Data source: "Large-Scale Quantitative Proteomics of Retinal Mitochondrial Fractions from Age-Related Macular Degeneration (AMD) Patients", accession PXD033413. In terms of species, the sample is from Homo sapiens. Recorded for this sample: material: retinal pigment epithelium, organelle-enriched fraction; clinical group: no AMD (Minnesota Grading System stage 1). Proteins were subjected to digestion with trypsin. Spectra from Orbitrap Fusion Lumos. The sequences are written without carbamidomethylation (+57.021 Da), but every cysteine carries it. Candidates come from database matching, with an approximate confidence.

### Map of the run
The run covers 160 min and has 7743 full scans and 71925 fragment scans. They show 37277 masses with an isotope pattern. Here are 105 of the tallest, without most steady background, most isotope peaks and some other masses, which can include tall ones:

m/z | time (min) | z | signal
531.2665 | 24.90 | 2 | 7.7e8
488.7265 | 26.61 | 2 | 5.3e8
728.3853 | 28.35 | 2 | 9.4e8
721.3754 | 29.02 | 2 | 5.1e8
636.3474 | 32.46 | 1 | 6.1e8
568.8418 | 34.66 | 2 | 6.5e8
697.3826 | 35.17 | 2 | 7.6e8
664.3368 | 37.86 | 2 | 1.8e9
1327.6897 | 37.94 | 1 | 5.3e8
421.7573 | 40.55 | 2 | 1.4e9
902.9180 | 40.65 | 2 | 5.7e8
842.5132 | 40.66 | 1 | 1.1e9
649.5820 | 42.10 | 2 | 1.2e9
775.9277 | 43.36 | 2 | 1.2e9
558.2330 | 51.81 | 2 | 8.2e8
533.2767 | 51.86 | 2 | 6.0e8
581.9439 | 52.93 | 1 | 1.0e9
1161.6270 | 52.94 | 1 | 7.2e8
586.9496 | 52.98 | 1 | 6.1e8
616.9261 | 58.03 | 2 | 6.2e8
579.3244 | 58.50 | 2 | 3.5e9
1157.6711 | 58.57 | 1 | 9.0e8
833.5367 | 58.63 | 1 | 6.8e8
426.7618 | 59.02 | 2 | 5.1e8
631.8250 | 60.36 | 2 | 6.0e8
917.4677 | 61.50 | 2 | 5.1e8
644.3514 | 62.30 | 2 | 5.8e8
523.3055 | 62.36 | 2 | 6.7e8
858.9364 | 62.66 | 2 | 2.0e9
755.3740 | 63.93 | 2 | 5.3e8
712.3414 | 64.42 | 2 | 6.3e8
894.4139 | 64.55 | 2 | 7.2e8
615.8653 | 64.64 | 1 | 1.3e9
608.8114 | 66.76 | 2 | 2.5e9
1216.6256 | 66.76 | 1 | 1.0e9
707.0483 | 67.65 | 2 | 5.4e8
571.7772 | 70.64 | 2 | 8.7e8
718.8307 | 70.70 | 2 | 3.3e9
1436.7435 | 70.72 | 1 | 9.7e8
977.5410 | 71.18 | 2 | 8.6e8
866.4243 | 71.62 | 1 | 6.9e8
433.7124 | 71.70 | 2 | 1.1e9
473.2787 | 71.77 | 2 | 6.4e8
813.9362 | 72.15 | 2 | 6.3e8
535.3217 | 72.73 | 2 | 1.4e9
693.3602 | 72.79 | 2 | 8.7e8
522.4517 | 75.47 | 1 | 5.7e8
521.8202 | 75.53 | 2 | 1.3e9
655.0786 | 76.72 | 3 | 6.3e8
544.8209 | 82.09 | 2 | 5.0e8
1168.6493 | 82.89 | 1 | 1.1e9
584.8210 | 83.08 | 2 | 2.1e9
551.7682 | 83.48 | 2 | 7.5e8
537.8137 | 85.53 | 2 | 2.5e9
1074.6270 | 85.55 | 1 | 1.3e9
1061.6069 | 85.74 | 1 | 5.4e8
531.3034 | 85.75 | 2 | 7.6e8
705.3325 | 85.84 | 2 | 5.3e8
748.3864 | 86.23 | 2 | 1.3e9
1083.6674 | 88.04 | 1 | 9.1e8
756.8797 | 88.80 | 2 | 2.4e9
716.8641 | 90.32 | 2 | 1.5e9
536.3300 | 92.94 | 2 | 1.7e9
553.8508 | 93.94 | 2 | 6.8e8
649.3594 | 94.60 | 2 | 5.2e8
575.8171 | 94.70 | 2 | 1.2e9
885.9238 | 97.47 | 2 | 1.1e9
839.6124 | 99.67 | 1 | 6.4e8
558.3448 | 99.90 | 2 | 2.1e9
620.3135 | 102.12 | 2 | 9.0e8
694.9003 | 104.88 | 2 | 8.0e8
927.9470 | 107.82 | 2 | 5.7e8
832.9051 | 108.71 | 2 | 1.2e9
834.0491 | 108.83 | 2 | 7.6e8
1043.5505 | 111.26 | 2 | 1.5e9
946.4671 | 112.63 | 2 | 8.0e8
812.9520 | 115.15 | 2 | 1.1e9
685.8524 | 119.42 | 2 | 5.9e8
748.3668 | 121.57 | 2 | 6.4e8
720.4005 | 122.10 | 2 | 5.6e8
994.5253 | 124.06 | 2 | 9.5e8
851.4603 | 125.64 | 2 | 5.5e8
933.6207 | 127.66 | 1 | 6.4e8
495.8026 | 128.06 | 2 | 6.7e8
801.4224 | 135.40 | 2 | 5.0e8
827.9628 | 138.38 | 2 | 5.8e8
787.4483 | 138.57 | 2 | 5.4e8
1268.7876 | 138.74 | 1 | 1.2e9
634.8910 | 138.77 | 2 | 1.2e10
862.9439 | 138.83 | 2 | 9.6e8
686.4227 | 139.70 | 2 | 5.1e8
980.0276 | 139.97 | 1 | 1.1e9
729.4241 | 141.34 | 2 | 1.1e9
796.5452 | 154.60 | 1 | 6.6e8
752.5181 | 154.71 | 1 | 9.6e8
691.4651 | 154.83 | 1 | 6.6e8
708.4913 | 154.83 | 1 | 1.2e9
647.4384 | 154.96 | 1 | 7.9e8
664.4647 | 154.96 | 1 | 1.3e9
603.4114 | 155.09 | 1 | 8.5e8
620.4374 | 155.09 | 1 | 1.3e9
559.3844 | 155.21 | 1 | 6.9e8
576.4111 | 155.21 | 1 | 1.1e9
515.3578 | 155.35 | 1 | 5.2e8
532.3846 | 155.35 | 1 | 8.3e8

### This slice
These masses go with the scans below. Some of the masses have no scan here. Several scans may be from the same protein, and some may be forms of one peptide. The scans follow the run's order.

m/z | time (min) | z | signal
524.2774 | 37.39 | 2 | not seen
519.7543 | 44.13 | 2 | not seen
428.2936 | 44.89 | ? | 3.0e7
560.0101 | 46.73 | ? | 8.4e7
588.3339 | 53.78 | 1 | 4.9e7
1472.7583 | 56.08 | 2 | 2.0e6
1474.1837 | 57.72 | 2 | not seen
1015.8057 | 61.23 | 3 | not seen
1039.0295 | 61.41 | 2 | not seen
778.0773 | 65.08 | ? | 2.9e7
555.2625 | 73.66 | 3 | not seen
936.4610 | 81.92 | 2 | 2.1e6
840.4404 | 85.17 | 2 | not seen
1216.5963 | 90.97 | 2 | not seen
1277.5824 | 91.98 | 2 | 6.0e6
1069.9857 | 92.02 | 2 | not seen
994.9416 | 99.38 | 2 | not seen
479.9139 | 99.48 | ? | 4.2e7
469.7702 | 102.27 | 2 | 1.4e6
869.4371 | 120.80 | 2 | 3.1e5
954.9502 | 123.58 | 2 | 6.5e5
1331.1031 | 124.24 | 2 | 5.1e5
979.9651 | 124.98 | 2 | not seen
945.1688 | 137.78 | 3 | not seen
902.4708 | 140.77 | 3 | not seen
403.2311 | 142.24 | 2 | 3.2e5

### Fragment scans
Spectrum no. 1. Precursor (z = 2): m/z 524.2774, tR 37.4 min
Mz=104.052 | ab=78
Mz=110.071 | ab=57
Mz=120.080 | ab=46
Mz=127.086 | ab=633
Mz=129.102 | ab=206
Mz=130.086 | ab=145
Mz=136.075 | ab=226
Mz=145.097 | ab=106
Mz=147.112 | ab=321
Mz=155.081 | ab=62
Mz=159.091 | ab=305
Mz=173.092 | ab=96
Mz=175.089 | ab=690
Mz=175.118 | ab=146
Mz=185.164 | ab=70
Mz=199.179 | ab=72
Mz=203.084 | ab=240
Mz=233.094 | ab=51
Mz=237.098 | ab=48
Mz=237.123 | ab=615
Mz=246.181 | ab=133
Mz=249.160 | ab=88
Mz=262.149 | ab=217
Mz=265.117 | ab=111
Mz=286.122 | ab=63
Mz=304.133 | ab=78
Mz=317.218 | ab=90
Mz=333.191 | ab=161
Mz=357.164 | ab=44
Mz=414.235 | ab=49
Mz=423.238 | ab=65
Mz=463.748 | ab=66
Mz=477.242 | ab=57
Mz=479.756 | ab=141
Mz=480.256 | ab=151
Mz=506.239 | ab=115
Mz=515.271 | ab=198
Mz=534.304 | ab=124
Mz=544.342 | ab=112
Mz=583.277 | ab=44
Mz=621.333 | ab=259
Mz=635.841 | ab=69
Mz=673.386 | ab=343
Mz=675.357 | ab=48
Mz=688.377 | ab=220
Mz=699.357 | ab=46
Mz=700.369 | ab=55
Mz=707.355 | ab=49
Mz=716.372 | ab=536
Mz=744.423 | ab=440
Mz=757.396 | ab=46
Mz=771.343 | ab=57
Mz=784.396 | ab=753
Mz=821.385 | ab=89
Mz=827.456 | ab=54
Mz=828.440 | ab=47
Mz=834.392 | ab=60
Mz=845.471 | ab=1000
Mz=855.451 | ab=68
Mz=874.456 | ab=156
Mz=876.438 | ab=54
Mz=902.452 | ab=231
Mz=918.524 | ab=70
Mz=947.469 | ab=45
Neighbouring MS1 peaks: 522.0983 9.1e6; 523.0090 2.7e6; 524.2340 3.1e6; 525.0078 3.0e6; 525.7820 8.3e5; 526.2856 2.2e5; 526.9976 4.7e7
Peak identities: imm M = 104.05, y_1-H2O = 129.10, y_1-NH3 = 130.09, internal TA-CO = 145.10, y_1 = 147.11, internal TA-H2O = 155.08, internal TA = 173.09, a_2 = 175.09, b_2 = 203.08, internal MT = 233.09, y_2 = 246.18, b_3-H2O = 286.12, b_3 = 304.13, y_3 = 317.22, y_8-H2O++ = 414.24, y_8++ = 423.24, y_9-H2O++ = 479.76, y_9-H2O++ isotope = 480.26, p-H2O++ = 515.27, y_5 = 544.34, y_6 = 673.39, y_7 = 744.42, y_8-H2O = 827.46, y_8-NH3 = 828.44, y_8 = 845.47
Peptide: AMTAENLAVK (99%)
From: 3-ketoacyl-CoA thiolase, mitochondrial (ACAA2, P42765)

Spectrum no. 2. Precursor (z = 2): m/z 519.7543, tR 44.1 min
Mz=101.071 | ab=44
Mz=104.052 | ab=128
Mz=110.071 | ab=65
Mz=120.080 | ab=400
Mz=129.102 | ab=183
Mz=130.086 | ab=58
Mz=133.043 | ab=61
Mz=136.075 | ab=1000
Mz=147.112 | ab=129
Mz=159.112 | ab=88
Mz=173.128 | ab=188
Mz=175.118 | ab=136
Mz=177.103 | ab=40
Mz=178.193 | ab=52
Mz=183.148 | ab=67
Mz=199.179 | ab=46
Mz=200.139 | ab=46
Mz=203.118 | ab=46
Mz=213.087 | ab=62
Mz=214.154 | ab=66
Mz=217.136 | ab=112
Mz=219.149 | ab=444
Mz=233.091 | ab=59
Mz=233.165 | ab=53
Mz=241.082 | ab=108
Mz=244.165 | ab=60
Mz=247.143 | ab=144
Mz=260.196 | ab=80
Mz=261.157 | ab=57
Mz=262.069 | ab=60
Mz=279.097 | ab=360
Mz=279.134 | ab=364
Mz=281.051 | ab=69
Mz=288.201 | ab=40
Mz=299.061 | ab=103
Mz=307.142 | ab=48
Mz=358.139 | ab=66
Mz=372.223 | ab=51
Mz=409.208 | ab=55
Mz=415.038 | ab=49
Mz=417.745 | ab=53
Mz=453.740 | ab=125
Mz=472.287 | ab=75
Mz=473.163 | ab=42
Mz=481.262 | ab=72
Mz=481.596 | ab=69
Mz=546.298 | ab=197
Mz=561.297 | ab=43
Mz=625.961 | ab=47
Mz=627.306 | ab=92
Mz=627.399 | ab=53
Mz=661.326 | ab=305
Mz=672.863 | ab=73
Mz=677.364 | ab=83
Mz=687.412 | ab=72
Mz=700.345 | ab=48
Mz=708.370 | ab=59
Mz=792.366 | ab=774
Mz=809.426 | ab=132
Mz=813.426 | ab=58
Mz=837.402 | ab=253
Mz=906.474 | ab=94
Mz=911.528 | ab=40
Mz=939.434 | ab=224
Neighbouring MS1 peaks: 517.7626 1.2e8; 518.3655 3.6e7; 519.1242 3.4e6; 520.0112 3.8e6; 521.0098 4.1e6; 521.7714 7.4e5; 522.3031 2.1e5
Peak identities: imm M = 104.05, imm F = 120.08, y_1 = 175.12, a_2 = 219.15, b_2 = 247.14, y_2 = 288.20, y_5 = 546.30, y_6 = 661.33, y_7 = 792.37, y_8 = 939.43
Peptide: VFMDSNGIR (99%)
From: Tectonic-3 (TCTN3, Q6NUS6)

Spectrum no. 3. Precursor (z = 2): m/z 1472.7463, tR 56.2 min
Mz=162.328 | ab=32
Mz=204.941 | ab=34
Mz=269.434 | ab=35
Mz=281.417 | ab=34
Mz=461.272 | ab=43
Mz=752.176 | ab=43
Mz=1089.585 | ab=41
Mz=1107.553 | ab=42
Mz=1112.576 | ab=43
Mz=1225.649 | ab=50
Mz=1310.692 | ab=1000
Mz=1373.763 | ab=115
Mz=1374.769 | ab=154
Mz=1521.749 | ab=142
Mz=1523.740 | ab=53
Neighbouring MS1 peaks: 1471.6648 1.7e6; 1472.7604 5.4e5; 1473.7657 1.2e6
Peak identities: b_22-H2O++ = 1225.65, b_12 = 1310.69, y_13 = 1521.75
Peptide: VTVVGPPM[Oxidation]AKQWLLLMFHCVGSQDSK (40%) / VTVVGPPMAKQWLLLM[Oxidation]FHCVGSQDSK (15%)
From: KHDC1-like protein (KHDC1L, Q5JSQ8), if the peptide is right

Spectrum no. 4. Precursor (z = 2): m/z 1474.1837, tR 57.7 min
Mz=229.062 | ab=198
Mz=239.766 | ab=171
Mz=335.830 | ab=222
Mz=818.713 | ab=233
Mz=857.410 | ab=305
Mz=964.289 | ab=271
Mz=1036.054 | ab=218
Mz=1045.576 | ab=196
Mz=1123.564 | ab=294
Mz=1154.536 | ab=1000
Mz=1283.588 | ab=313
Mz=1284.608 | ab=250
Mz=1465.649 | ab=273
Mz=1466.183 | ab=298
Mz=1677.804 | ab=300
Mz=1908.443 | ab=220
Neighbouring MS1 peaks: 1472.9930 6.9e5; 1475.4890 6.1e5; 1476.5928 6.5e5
Peak identities: y_9 = 857.41, y_12 = 1154.54, y_13 = 1283.59, p-NH3++ = 1465.65
Peptide: QEQAGQLPTGGGPSQEVEPAEGPEEAAAGR (60%)
From: Piezo-type mechanosensitive ion channel component 1 (PIEZO1, Q92508), if the peptide is right

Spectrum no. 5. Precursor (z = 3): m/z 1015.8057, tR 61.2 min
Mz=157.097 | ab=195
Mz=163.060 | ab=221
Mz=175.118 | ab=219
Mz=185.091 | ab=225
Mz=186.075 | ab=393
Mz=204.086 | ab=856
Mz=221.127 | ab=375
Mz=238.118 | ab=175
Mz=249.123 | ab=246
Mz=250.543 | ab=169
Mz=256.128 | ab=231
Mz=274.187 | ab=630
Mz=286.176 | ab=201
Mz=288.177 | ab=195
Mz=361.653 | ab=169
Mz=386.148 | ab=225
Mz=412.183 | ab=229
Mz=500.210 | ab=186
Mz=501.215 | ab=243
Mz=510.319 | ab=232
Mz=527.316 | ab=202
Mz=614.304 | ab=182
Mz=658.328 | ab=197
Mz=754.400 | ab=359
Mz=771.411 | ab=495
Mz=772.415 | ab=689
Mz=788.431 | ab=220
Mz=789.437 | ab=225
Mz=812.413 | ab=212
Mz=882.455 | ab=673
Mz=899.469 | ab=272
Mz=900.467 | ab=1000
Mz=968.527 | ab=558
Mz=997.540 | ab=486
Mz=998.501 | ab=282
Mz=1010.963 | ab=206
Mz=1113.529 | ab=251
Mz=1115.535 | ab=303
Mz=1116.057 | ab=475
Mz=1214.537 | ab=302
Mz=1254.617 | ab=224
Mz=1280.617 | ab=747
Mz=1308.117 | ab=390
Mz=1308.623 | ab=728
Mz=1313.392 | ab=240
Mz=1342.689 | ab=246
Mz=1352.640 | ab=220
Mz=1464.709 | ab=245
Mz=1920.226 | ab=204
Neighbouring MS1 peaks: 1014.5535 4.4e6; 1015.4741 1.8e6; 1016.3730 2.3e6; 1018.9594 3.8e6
Peak identities: a_2 = 157.10, y_1 = 175.12, b_2 = 185.09, b_3-H2O = 238.12, b_3 = 256.13, y_2 = 274.19, b_5-H2O = 412.18, y_8 = 968.53, y_19++ = 1115.54, y_22++ = 1308.12, y_22++ isotope = 1308.62
Peptide: SPASSPCQPIYECELASQAPEKQPDVR picked at isotope +1 (90%)
From: FYN-binding protein 2 (FYB2, Q5VWT5)

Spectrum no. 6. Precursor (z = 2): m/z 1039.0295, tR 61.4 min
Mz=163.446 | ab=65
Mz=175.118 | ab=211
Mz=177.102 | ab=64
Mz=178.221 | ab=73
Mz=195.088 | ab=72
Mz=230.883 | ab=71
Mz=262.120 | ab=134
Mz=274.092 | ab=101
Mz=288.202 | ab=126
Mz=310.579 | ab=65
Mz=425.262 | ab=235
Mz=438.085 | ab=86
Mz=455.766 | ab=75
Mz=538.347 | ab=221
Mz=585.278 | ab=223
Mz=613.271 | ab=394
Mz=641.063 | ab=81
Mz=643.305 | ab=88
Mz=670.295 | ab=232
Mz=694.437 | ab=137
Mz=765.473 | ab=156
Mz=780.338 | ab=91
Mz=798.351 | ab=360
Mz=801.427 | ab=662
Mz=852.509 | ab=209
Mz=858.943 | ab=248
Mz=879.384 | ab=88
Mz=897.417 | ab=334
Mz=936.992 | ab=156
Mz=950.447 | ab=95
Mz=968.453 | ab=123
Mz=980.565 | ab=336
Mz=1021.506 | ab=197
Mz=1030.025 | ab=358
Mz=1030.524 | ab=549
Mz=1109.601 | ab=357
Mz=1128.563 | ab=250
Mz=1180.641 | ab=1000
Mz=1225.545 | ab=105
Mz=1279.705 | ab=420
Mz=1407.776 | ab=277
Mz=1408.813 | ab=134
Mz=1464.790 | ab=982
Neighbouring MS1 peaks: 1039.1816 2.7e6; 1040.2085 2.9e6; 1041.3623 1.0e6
Peak identities: y_1 = 175.12, a_2 = 177.10, internal HG = 195.09, b_3 = 262.12, y_2 = 288.20, y_3 = 425.26, y_4 = 538.35, a_6 = 585.28, b_6 = 613.27, b_7 = 670.30, y_6 = 694.44, y_7 = 765.47, b_8-H2O = 780.34, b_8 = 798.35, y_15++ = 801.43, y_8 = 852.51, y_16++ = 858.94, b_9 = 897.42, y_18++ = 936.99, b_10-H2O = 950.45, b_10 = 968.45, y_9 = 980.57, p-H2O++ = 1030.03, p-NH3++ = 1030.52, y_10 = 1109.60, y_11 = 1180.64, b_12 = 1225.55, y_12 = 1279.71, y_13 = 1407.78, y_14 = 1464.79
Peptide: GFGVDHGQVAEQSAGVLHLR (99%)
From: Malonyl-CoA decarboxylase, mitochondrial (MLYCD, O95822)

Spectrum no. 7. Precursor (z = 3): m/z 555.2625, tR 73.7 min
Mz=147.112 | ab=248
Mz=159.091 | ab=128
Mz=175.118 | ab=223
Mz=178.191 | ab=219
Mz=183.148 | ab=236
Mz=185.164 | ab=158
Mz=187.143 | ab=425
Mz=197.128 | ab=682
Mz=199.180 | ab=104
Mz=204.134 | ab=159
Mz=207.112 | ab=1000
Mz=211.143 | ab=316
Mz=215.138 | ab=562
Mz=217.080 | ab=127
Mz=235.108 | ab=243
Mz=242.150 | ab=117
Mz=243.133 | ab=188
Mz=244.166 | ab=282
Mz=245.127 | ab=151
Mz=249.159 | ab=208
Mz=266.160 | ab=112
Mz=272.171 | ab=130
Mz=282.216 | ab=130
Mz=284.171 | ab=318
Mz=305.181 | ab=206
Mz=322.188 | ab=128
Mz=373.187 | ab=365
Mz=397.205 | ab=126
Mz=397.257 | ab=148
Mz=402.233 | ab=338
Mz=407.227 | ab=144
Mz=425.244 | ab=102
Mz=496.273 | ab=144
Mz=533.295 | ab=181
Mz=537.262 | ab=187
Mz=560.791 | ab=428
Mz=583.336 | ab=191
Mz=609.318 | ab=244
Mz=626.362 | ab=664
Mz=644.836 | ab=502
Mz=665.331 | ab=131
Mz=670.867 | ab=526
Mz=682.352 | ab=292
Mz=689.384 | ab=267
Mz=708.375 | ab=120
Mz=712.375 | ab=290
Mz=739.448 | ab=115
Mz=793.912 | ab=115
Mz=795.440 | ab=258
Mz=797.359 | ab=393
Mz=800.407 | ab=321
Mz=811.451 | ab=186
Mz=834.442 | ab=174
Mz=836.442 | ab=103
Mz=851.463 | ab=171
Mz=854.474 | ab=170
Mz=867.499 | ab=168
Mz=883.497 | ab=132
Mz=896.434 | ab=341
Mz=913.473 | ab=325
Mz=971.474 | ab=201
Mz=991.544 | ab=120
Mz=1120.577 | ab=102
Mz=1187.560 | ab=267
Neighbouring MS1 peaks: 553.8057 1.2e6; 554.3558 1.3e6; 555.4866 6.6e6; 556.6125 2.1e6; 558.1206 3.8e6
Peak identities: y_1 = 147.11, imm W = 159.09, a_2 = 207.11, b_2 = 235.11, y_2-H2O = 266.16, y_2 = 284.17, y_3 = 397.26, y_4 = 583.34, y_5 = 712.38, y_6 = 811.45, y_7 = 971.47, y_9 = 1187.56
Peptide: AYLEDTCVEWLHK (99%)
From: HLA class I histocompatibility antigen, alpha chain E (HLA-E, P13747)

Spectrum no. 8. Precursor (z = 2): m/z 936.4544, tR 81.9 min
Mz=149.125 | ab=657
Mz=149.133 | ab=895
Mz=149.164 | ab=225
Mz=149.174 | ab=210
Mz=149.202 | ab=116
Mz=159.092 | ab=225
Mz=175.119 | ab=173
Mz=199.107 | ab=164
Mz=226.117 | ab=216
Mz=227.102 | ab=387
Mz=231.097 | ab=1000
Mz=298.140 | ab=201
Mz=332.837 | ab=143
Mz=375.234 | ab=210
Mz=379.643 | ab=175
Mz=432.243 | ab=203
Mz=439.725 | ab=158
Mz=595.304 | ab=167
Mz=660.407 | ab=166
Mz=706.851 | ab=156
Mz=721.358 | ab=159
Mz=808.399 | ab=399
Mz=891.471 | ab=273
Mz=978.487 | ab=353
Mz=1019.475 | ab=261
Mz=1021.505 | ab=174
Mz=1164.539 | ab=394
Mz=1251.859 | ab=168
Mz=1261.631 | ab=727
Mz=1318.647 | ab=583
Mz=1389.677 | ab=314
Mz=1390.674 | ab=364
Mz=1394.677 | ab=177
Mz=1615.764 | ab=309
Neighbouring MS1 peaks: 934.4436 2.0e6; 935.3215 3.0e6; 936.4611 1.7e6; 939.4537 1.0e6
Peak identities: imm W = 159.09, y_1 = 175.12, internal AGP = 226.12, internal PEA = 298.14, y_3 = 375.23, y_15++ = 808.40, y_8 = 891.47, y_9 = 978.49, y_11 = 1261.63, y_12 = 1318.65, y_13 = 1389.68, y_13 isotope = 1390.67, y_15 = 1615.76
Peptide: AGQPEAGPWSCSGVILSR (90%)
From: Peroxisomal leader peptide-processing protease (TYSND1, Q2T9J0)

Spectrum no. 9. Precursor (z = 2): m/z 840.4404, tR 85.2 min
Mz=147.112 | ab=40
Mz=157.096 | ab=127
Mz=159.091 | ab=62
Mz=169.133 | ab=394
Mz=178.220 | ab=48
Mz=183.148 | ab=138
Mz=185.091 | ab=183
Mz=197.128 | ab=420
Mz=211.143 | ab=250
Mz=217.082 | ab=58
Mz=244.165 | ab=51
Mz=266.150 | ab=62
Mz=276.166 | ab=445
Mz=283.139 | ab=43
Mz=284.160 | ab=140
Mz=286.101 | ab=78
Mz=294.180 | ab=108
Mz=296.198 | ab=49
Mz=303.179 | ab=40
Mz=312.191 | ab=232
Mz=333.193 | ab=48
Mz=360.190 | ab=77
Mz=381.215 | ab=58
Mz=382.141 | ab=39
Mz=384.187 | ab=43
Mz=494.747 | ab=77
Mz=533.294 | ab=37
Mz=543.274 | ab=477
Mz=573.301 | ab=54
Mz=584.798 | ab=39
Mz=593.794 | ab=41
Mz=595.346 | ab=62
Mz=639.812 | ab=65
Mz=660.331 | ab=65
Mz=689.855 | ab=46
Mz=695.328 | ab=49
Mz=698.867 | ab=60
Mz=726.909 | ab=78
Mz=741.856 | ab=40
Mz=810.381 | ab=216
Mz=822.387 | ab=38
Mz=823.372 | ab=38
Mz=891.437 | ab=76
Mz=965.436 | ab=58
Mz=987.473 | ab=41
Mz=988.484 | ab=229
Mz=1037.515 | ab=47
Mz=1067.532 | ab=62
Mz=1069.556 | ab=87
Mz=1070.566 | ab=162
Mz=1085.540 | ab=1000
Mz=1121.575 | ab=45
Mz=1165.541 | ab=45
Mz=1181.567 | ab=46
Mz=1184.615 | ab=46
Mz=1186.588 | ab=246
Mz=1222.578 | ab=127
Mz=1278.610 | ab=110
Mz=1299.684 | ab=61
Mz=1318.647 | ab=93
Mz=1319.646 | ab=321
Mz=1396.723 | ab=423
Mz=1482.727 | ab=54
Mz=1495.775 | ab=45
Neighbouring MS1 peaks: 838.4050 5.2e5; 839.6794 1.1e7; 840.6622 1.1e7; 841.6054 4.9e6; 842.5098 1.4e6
Peak identities: a_2 = 157.10, internal PV-CO = 169.13, internal PL-CO = 183.15, b_2 = 185.09, internal PV = 197.13, internal PL = 211.14, internal DT = 217.08, b_3-H2O = 266.15, y_2 = 276.17, b_3 = 284.16, internal PVP = 294.18, internal PLT = 312.19, b_4 = 381.22, y_9++ = 494.75, y_10++ = 543.27, y_11-H2O++ = 584.80, y_11++ = 593.79, b_6 = 595.35, y_13-H2O++ = 689.86, y_13++ = 698.87, y_8 = 891.44, y_9 = 988.48, y_10-H2O = 1067.53, y_10 = 1085.54, y_11 = 1186.59, y_12 = 1299.68, y_13 = 1396.72, y_14 = 1495.78
Peptide: SPVPLTPPGCVALDTR (99%)
From: Mpv17-like protein 2 (MPV17L2, Q567V2)

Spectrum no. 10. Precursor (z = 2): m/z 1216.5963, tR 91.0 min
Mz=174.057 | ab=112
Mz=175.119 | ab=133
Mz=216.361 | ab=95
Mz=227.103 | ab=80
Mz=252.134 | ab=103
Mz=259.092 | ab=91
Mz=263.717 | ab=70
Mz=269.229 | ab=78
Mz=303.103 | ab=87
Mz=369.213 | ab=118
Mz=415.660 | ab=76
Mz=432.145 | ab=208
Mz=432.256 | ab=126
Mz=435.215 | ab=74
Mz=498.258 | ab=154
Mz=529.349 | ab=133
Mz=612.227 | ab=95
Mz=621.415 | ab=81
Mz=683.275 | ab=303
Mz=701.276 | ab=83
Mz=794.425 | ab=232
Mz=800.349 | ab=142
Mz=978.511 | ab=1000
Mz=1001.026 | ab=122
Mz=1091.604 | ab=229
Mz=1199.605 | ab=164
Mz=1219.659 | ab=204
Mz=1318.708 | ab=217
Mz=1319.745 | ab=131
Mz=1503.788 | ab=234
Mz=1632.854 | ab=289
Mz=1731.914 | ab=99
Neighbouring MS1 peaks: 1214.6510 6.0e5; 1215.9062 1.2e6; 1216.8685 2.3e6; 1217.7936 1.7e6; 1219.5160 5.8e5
Peak identities: b_1 = 174.06, y_1 = 175.12, internal EP = 227.10, internal EE = 259.09, b_2 = 303.10, internal PTAV = 369.21, b_3 = 432.15, y_4 = 432.26, internal PTAVE = 498.26, b_5-H2O = 612.23, b_6-H2O = 683.28, b_6 = 701.28, y_7 = 794.43, b_7 = 800.35, y_9 = 978.51, y_19++ = 1001.03, y_10 = 1091.60, y_11 = 1219.66, y_12 = 1318.71, y_14 = 1503.79, y_15 = 1632.85, y_16 = 1731.91
Peptide: [Acetyl]-MEEPTAVEGQVQLPSPHQGSLR (99%)
From: Transmembrane protein 169 (TMEM169, Q96HH4)

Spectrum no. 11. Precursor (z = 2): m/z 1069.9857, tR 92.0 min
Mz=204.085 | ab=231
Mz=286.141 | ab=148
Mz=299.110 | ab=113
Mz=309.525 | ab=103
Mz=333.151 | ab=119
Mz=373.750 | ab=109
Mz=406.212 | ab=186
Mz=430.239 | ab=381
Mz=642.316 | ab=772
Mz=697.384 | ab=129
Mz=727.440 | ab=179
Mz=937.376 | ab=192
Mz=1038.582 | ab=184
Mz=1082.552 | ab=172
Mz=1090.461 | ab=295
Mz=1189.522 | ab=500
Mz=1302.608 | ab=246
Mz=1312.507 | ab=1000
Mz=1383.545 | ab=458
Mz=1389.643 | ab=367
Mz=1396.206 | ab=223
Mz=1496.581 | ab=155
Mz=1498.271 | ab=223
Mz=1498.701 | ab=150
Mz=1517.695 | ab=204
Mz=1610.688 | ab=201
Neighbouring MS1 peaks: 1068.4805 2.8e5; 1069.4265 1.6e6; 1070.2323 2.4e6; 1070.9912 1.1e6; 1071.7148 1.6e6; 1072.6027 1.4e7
Peak identities: internal GFQ = 333.15, y_3 = 406.21, y_9 = 1090.46, y_10 = 1189.52, y_11 = 1302.61, y_12 = 1389.64, y_13 = 1517.70
Peptide: LCGSGFQSIVN[Ammonia-loss]GCQEICVK (25%) / LCGSGFQSIVNGCQ[Ammonia-loss]EICVK (15%)
From: 3-ketoacyl-CoA thiolase, mitochondrial (ACAA2, P42765), if the peptide is right

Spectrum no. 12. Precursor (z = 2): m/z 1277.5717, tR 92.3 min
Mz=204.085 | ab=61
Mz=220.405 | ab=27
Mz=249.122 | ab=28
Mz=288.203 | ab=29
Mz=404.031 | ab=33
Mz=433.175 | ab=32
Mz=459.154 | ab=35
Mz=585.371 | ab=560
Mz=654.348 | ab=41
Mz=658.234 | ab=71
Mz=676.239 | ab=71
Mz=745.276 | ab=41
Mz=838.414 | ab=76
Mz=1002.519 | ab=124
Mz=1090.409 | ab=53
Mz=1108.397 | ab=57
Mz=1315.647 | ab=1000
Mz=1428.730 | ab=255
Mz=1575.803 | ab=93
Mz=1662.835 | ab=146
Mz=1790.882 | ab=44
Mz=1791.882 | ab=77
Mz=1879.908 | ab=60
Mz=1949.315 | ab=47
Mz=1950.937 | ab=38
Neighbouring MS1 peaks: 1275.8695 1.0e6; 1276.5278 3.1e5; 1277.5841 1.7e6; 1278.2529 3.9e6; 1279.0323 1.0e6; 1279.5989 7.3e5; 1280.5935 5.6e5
Peak identities: y_2 = 288.20, y_5 = 585.37, b_7-H2O = 658.23, b_7 = 676.24, y_10 = 1002.52, b_11-H2O = 1108.40, y_13 = 1315.65, y_14 = 1428.73, y_15 = 1575.80, y_16 = 1662.84, y_17 = 1791.88
Peptide: SSEDDAASESFLPSEGASSDPVTLR (90%)
From: E3 ubiquitin-protein ligase AMFR (AMFR, Q9UKV5)

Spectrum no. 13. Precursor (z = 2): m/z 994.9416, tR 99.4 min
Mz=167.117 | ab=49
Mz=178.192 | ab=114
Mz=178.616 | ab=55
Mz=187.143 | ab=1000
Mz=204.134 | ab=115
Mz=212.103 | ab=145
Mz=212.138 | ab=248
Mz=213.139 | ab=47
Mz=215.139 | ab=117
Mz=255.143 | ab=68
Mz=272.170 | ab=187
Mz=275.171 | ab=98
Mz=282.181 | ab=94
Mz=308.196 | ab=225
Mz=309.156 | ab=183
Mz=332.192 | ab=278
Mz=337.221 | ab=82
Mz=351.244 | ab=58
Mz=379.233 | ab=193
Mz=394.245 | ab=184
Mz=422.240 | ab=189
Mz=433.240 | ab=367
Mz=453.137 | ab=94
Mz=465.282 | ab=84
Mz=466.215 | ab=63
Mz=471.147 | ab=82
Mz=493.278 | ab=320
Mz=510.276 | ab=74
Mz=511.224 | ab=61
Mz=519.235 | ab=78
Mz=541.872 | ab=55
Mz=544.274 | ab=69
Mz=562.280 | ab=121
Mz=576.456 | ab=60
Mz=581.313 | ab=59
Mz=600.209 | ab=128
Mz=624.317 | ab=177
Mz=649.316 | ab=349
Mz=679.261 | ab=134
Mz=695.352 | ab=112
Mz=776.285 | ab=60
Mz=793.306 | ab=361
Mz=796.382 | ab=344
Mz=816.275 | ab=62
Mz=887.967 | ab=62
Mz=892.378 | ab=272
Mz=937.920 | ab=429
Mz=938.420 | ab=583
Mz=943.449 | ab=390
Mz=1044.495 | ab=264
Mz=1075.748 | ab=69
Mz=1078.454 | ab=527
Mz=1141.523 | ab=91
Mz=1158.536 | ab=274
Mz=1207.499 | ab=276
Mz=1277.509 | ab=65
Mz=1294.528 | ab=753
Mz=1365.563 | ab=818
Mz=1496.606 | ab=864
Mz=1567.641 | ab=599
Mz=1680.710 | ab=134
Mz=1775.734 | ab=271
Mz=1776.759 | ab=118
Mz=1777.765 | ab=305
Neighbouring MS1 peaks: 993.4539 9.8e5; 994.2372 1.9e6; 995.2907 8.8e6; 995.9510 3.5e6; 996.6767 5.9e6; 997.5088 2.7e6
Peak identities: b_3 = 212.10, y_2-NH3 = 255.14, y_2 = 272.17, internal PLA = 282.18, internal PPL = 308.20, b_4 = 309.16, internal PPLA = 379.23, a_5 = 394.25, b_5 = 422.24, a_6 = 465.28, b_6 = 493.28, internal PPLAM = 510.28, y_4 = 519.24, internal PPLAMA = 581.31, b_7 = 624.32, y_5 = 679.26, b_8 = 695.35, y_6-NH3 = 776.29, y_6 = 793.31, y_7 = 892.38, y_16++ = 937.92, y_16++ isotope = 938.42, y_8 = 1078.45, y_9 = 1207.50, y_10-NH3 = 1277.51, y_10 = 1294.53, y_11 = 1365.56, y_12 = 1496.61, y_13 = 1567.64, y_14 = 1680.71, y_15 = 1777.77
Peptide: GGPPLAMASEWVNCSCPR (99%)
From: Leucine--tRNA ligase, mitochondrial (LARS2, Q15031)

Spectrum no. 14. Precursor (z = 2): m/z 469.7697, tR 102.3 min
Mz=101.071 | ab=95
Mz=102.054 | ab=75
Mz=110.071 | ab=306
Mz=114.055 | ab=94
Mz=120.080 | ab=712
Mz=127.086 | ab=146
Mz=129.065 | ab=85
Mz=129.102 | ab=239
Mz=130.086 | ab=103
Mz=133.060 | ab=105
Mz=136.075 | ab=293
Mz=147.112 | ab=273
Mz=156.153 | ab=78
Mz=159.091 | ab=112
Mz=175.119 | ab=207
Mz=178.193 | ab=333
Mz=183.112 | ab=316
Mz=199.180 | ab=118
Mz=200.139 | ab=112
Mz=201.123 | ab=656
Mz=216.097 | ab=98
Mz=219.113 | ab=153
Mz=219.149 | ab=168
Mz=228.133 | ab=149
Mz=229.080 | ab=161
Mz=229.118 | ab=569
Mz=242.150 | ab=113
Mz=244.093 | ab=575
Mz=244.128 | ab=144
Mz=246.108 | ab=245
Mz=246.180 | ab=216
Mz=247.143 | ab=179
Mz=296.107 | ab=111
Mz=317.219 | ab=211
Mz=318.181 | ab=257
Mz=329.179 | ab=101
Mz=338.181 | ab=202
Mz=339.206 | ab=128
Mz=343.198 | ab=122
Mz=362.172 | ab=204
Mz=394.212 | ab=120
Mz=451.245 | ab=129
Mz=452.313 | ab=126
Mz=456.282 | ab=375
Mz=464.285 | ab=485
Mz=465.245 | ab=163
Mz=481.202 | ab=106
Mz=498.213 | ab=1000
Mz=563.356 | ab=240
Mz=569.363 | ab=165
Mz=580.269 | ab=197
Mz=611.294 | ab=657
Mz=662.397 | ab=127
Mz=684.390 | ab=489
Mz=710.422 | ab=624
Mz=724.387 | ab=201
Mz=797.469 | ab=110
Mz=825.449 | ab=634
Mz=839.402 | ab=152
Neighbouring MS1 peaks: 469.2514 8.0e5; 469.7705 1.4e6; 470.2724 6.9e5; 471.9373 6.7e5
Peak identities: imm F = 120.08, y_1-H2O = 129.10, y_1-NH3 = 130.09, y_1 = 147.11, a_2 = 201.12, b_2 = 229.12, y_2 = 246.18, y_3 = 317.22, internal VFA = 318.18, internal DFV = 362.17, internal FVF = 394.21, y_4 = 464.29, y_5 = 563.36, y_6 = 710.42, y_7 = 825.45
Peptide: LDFVFAVK (99%)
From: Lysosome-associated membrane glycoprotein 2 (LAMP2, P13473)

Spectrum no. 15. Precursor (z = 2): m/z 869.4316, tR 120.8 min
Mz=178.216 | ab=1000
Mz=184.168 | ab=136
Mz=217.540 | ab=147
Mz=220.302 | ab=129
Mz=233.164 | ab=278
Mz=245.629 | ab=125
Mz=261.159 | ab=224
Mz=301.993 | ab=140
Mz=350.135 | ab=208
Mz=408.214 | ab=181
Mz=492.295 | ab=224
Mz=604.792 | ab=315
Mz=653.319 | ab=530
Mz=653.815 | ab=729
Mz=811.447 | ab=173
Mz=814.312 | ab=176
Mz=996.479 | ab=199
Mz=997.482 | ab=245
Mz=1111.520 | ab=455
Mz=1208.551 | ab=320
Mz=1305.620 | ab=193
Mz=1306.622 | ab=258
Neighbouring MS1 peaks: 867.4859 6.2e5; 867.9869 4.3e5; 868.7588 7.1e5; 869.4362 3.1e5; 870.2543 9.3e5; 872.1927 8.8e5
Peak identities: a_2 = 233.16, b_2 = 261.16, y_4 = 492.30, y_11++ = 604.79, y_12++ = 653.32, y_12++ isotope = 653.82, y_9 = 996.48, y_9 isotope = 997.48, y_10 = 1111.52, y_11 = 1208.55, y_12 = 1305.62, y_12 isotope = 1306.62
Peptide: FLATPPN[Deamidated]GNFADAVFR (65%) / FLATPPNGN[Deamidated]FADAVFR (20%)
From: DnaJ homolog subfamily C member 13 (DNAJC13, O75165)

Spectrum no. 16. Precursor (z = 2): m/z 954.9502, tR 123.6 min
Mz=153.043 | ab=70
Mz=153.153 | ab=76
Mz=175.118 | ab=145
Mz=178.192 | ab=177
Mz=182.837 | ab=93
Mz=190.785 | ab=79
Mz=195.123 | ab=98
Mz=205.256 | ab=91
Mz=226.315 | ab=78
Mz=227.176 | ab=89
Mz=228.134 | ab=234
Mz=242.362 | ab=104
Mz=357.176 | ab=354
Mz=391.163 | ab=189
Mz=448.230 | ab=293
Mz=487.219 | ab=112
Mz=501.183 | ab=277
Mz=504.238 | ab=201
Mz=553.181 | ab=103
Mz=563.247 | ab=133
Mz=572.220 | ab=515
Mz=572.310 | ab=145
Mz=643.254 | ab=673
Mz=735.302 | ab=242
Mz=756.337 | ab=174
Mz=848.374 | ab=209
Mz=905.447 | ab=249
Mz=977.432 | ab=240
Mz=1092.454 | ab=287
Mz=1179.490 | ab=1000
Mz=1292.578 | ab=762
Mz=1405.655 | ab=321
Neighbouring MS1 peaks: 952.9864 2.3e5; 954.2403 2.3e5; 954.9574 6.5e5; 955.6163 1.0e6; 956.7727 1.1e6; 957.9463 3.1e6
Peak identities: y_1 = 175.12, internal LL = 227.18, b_2 = 228.13, b_3 = 357.18, internal NEF = 391.16, y_3 = 448.23, b_4-NH3 = 487.22, b_4 = 504.24, y_4 = 563.25, y_6 = 735.30, y_7 = 848.37, y_8 = 977.43, y_9 = 1092.45, y_10 = 1179.49, y_11 = 1292.58, y_12 = 1405.66
Peptide: LNEFLLSDEIGDDSWR (99%)
From: ATP-binding cassette sub-family C member 9 (ABCC9, O60706)

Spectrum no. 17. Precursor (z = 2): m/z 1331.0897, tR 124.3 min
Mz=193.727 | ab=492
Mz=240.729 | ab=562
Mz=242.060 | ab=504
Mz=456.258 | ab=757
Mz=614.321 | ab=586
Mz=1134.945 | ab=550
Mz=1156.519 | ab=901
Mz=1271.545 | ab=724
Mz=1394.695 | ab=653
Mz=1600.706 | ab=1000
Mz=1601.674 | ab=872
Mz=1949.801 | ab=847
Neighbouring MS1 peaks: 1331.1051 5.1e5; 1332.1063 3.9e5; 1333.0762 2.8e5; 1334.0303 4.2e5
Peak identities: y_4 = 456.26, y_6 = 614.32, y_10 = 1156.52, y_11 = 1271.55, y_14 = 1600.71
Peptide: FTSVMFGYQTIDDYYTDASPSPR (60%)
From: Phospholipase ABHD3 (ABHD3, Q8WU67), if the peptide is right

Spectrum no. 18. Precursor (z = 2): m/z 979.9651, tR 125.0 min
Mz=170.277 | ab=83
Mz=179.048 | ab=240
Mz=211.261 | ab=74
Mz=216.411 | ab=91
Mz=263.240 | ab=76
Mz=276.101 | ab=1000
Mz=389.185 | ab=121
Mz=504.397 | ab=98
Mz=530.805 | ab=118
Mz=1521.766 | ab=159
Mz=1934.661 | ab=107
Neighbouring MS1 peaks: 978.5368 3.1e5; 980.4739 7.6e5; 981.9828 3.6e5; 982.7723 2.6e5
Peak identities: y_1 = 179.05, y_2 = 276.10, y_3 = 389.19
Peptide: SLGPLGGGSQTWEGSGVLPC (60%)
From: Retinol-binding protein 3 (RBP3, P10745), if the peptide is right

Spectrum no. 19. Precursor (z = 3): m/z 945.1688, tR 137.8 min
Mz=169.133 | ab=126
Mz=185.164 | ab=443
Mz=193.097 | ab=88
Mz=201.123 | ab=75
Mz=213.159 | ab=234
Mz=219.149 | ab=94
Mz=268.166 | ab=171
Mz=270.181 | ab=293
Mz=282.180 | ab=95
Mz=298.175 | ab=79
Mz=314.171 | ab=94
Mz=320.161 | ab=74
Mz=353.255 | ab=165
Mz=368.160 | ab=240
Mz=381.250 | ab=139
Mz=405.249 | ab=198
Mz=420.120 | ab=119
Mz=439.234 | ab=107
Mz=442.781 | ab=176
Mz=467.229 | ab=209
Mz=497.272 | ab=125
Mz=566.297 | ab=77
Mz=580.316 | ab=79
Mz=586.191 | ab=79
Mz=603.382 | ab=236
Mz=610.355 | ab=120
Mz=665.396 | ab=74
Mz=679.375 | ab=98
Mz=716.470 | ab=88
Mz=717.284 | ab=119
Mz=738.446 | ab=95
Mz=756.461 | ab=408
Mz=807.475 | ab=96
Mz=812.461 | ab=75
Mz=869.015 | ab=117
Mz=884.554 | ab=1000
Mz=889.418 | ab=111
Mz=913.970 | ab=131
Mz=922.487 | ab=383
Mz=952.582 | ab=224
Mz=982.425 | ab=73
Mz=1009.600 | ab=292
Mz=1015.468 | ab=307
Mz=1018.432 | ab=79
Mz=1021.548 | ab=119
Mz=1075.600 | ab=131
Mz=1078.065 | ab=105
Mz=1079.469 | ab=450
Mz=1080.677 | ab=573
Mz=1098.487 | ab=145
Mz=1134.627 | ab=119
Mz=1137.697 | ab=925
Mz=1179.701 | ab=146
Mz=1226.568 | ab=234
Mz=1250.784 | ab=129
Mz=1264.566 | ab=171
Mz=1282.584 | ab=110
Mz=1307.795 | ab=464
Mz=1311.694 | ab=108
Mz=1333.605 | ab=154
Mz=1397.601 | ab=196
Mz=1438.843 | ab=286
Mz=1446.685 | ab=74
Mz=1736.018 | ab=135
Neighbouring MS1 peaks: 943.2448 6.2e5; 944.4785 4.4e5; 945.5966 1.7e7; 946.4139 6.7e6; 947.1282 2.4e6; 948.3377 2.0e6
Peak identities: a_2 = 185.16, internal SI = 201.12, b_2 = 213.16, b_3 = 270.18, internal PAI = 282.18, internal PSI = 298.18, internal VGY = 320.16, internal GYF = 368.16, internal SGCD = 420.12, y_9++ = 442.78, internal VGYF = 467.23, internal PAISGA = 497.27, b_5 = 580.32, y_6 = 603.38, b_6 = 679.38, y_7 = 716.47, y_9 = 884.55, y_22++ = 1078.07, y_11 = 1080.68, b_10 = 1098.49, y_12 = 1137.70, y_13 = 1250.78, b_12-H2O = 1264.57, b_12 = 1282.58, y_14 = 1307.80, y_15 = 1438.84, y_18 = 1736.02
Peptide: IVGYFVSGCDPSIMGIGPVPAISGALKK (99%)
From: 3-ketoacyl-CoA thiolase, mitochondrial (ACAA2, P42765)
Another precursor seems to contribute: LPGLLGNFPGPFEEEM[Oxidation]K (2+), giving b_3 = 268.17, b_4 = 381.25, b_7 = 665.40, b_8 = 812.46, y_9 = 1079.47, y_12 = 1397.60

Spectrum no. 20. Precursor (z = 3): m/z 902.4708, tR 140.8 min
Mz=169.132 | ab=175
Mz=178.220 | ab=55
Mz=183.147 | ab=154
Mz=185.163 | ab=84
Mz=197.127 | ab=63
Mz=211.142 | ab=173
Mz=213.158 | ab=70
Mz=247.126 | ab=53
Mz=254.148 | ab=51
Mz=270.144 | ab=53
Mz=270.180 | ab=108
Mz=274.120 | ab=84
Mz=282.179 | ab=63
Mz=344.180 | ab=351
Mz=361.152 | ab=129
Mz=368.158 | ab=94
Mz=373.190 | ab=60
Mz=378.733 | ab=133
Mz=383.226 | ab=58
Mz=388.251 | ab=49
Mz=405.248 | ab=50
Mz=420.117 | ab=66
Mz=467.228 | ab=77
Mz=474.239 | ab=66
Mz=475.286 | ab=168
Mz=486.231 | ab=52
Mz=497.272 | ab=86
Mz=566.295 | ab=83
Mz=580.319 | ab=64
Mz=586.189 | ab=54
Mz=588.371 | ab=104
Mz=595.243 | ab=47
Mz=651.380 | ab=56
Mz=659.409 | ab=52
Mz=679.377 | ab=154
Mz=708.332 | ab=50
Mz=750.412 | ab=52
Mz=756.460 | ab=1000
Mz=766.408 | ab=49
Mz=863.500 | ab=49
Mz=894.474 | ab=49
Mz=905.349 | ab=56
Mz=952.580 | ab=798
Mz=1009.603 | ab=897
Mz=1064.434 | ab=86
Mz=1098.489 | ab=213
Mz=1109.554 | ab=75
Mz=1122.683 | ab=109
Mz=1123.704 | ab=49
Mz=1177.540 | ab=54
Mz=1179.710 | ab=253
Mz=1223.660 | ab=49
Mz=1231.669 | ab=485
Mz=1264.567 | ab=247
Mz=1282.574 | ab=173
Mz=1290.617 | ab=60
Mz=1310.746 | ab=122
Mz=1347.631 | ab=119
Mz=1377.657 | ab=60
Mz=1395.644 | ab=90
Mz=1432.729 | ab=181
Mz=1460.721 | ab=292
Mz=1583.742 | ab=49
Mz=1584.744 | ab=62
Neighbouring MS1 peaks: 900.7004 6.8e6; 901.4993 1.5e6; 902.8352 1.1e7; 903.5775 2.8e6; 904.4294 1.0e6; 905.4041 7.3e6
Relative to scan 19, this peptide measures about 128.09 Da lighter. Recurring here: that scan's b_2, b_3, b_6, b_10 and b_12. Shifted by that mass, divided by the ion's charge: that scan's y_6 to 475.29 (y_5 here), y_7 to 588.37 (y_6 here), y_9 to 756.46 (y_8 here), y_9++ to 378.73 (y_8++ here), y_11 to 952.58 (y_10 here).
Peak identities: internal PV-CO = 169.13, a_2 = 185.16, internal PV = 197.13, b_2 = 213.16, internal GPV = 254.15, b_3 = 270.18, internal PAI = 282.18, internal GYF = 368.16, y_8++ = 378.73, y_4 = 388.25, internal SGCD = 420.12, internal VGYF = 467.23, y_5 = 475.29, internal PAISGA = 497.27, y_6 = 588.37, y_7 = 659.41, b_6 = 679.38, y_8 = 756.46, b_7 = 766.41, y_10 = 952.58, y_11 = 1009.60, b_10 = 1098.49, y_12 = 1122.68, b_11-H2O = 1177.54, y_13 = 1179.71, b_12-H2O = 1264.57, b_12 = 1282.57, y_14 = 1310.75, b_13-H2O = 1377.66, b_13 = 1395.64
Peptide: IVGYFVSGCDPSIMGIGPVPAISGALK (99%)
From: 3-ketoacyl-CoA thiolase, mitochondrial (ACAA2, P42765)

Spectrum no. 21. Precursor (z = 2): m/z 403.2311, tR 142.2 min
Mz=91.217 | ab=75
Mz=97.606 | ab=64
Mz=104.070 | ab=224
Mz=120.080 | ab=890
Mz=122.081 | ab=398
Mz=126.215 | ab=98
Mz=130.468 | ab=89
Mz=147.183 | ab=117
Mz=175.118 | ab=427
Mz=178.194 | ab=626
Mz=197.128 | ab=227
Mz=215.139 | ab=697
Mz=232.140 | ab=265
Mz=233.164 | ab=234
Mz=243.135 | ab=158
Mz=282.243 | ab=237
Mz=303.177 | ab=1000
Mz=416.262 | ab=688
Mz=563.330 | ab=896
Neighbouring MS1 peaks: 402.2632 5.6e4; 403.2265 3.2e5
Peak identities: imm F = 120.08, y_1 = 175.12, a_2 = 215.14, y_2 = 232.14, b_2 = 243.14, y_3 = 303.18, y_4 = 416.26, y_5 = 563.33
Peptide: ELFLAGR (99%)
From: L-xylulose reductase (DCXR, Q7Z4W1)

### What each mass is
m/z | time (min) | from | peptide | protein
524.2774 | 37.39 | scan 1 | AMTAENLAVK | ACAA2
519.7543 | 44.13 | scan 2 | VFMDSNGIR | TCTN3
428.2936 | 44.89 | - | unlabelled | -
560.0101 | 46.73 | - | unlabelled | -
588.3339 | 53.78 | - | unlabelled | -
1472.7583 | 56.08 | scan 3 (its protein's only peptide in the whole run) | VTVVGPPM[Oxidation]AKQWLLLMFHCVGSQDSK (only a guess) | KHDC1L, if the peptide is right (rests on one peptide)
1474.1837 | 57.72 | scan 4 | QEQAGQLPTGGGPSQEVEPAEGPEEAAAGR (uncertain) | PIEZO1, if the peptide is right
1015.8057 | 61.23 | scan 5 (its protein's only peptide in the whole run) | SPASSPCQPIYECELASQAPEKQPDVR picked at isotope +1 | FYB2 (rests on one peptide)
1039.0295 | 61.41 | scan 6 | GFGVDHGQVAEQSAGVLHLR | MLYCD
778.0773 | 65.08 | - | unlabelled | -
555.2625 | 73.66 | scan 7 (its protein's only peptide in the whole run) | AYLEDTCVEWLHK | HLA-E (rests on one peptide)
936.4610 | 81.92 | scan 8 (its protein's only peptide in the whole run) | AGQPEAGPWSCSGVILSR | TYSND1 (rests on one peptide)
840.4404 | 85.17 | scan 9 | SPVPLTPPGCVALDTR | MPV17L2
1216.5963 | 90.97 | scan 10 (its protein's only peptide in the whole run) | [Acetyl]-MEEPTAVEGQVQLPSPHQGSLR | TMEM169 (rests on one peptide)
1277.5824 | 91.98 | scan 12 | SSEDDAASESFLPSEGASSDPVTLR | AMFR
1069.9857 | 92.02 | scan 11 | LCGSGFQSIVN[Ammonia-loss]GCQEICVK (only a guess) | ACAA2, if the peptide is right
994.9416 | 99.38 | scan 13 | GGPPLAMASEWVNCSCPR | LARS2
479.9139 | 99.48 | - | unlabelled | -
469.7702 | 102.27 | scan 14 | LDFVFAVK | LAMP2
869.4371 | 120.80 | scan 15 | FLATPPN[Deamidated]GNFADAVFR (site uncertain) | DNAJC13
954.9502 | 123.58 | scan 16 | LNEFLLSDEIGDDSWR | ABCC9
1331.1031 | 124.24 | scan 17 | FTSVMFGYQTIDDYYTDASPSPR (uncertain) | ABHD3, if the peptide is right
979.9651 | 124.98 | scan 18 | SLGPLGGGSQTWEGSGVLPC (uncertain) | RBP3, if the peptide is right
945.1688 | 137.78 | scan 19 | IVGYFVSGCDPSIMGIGPVPAISGALKK | ACAA2
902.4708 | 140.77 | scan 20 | IVGYFVSGCDPSIMGIGPVPAISGALK | ACAA2
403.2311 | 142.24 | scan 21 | ELFLAGR | DCXR

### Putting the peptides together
- Scans 1, 19 and 20: 3 peptides of 3-ketoacyl-CoA thiolase, mitochondrial (ACAA2, P42765). These scans cover residues 162-171 and 279-306 of its 397 residues. Scan 11 may belong here too.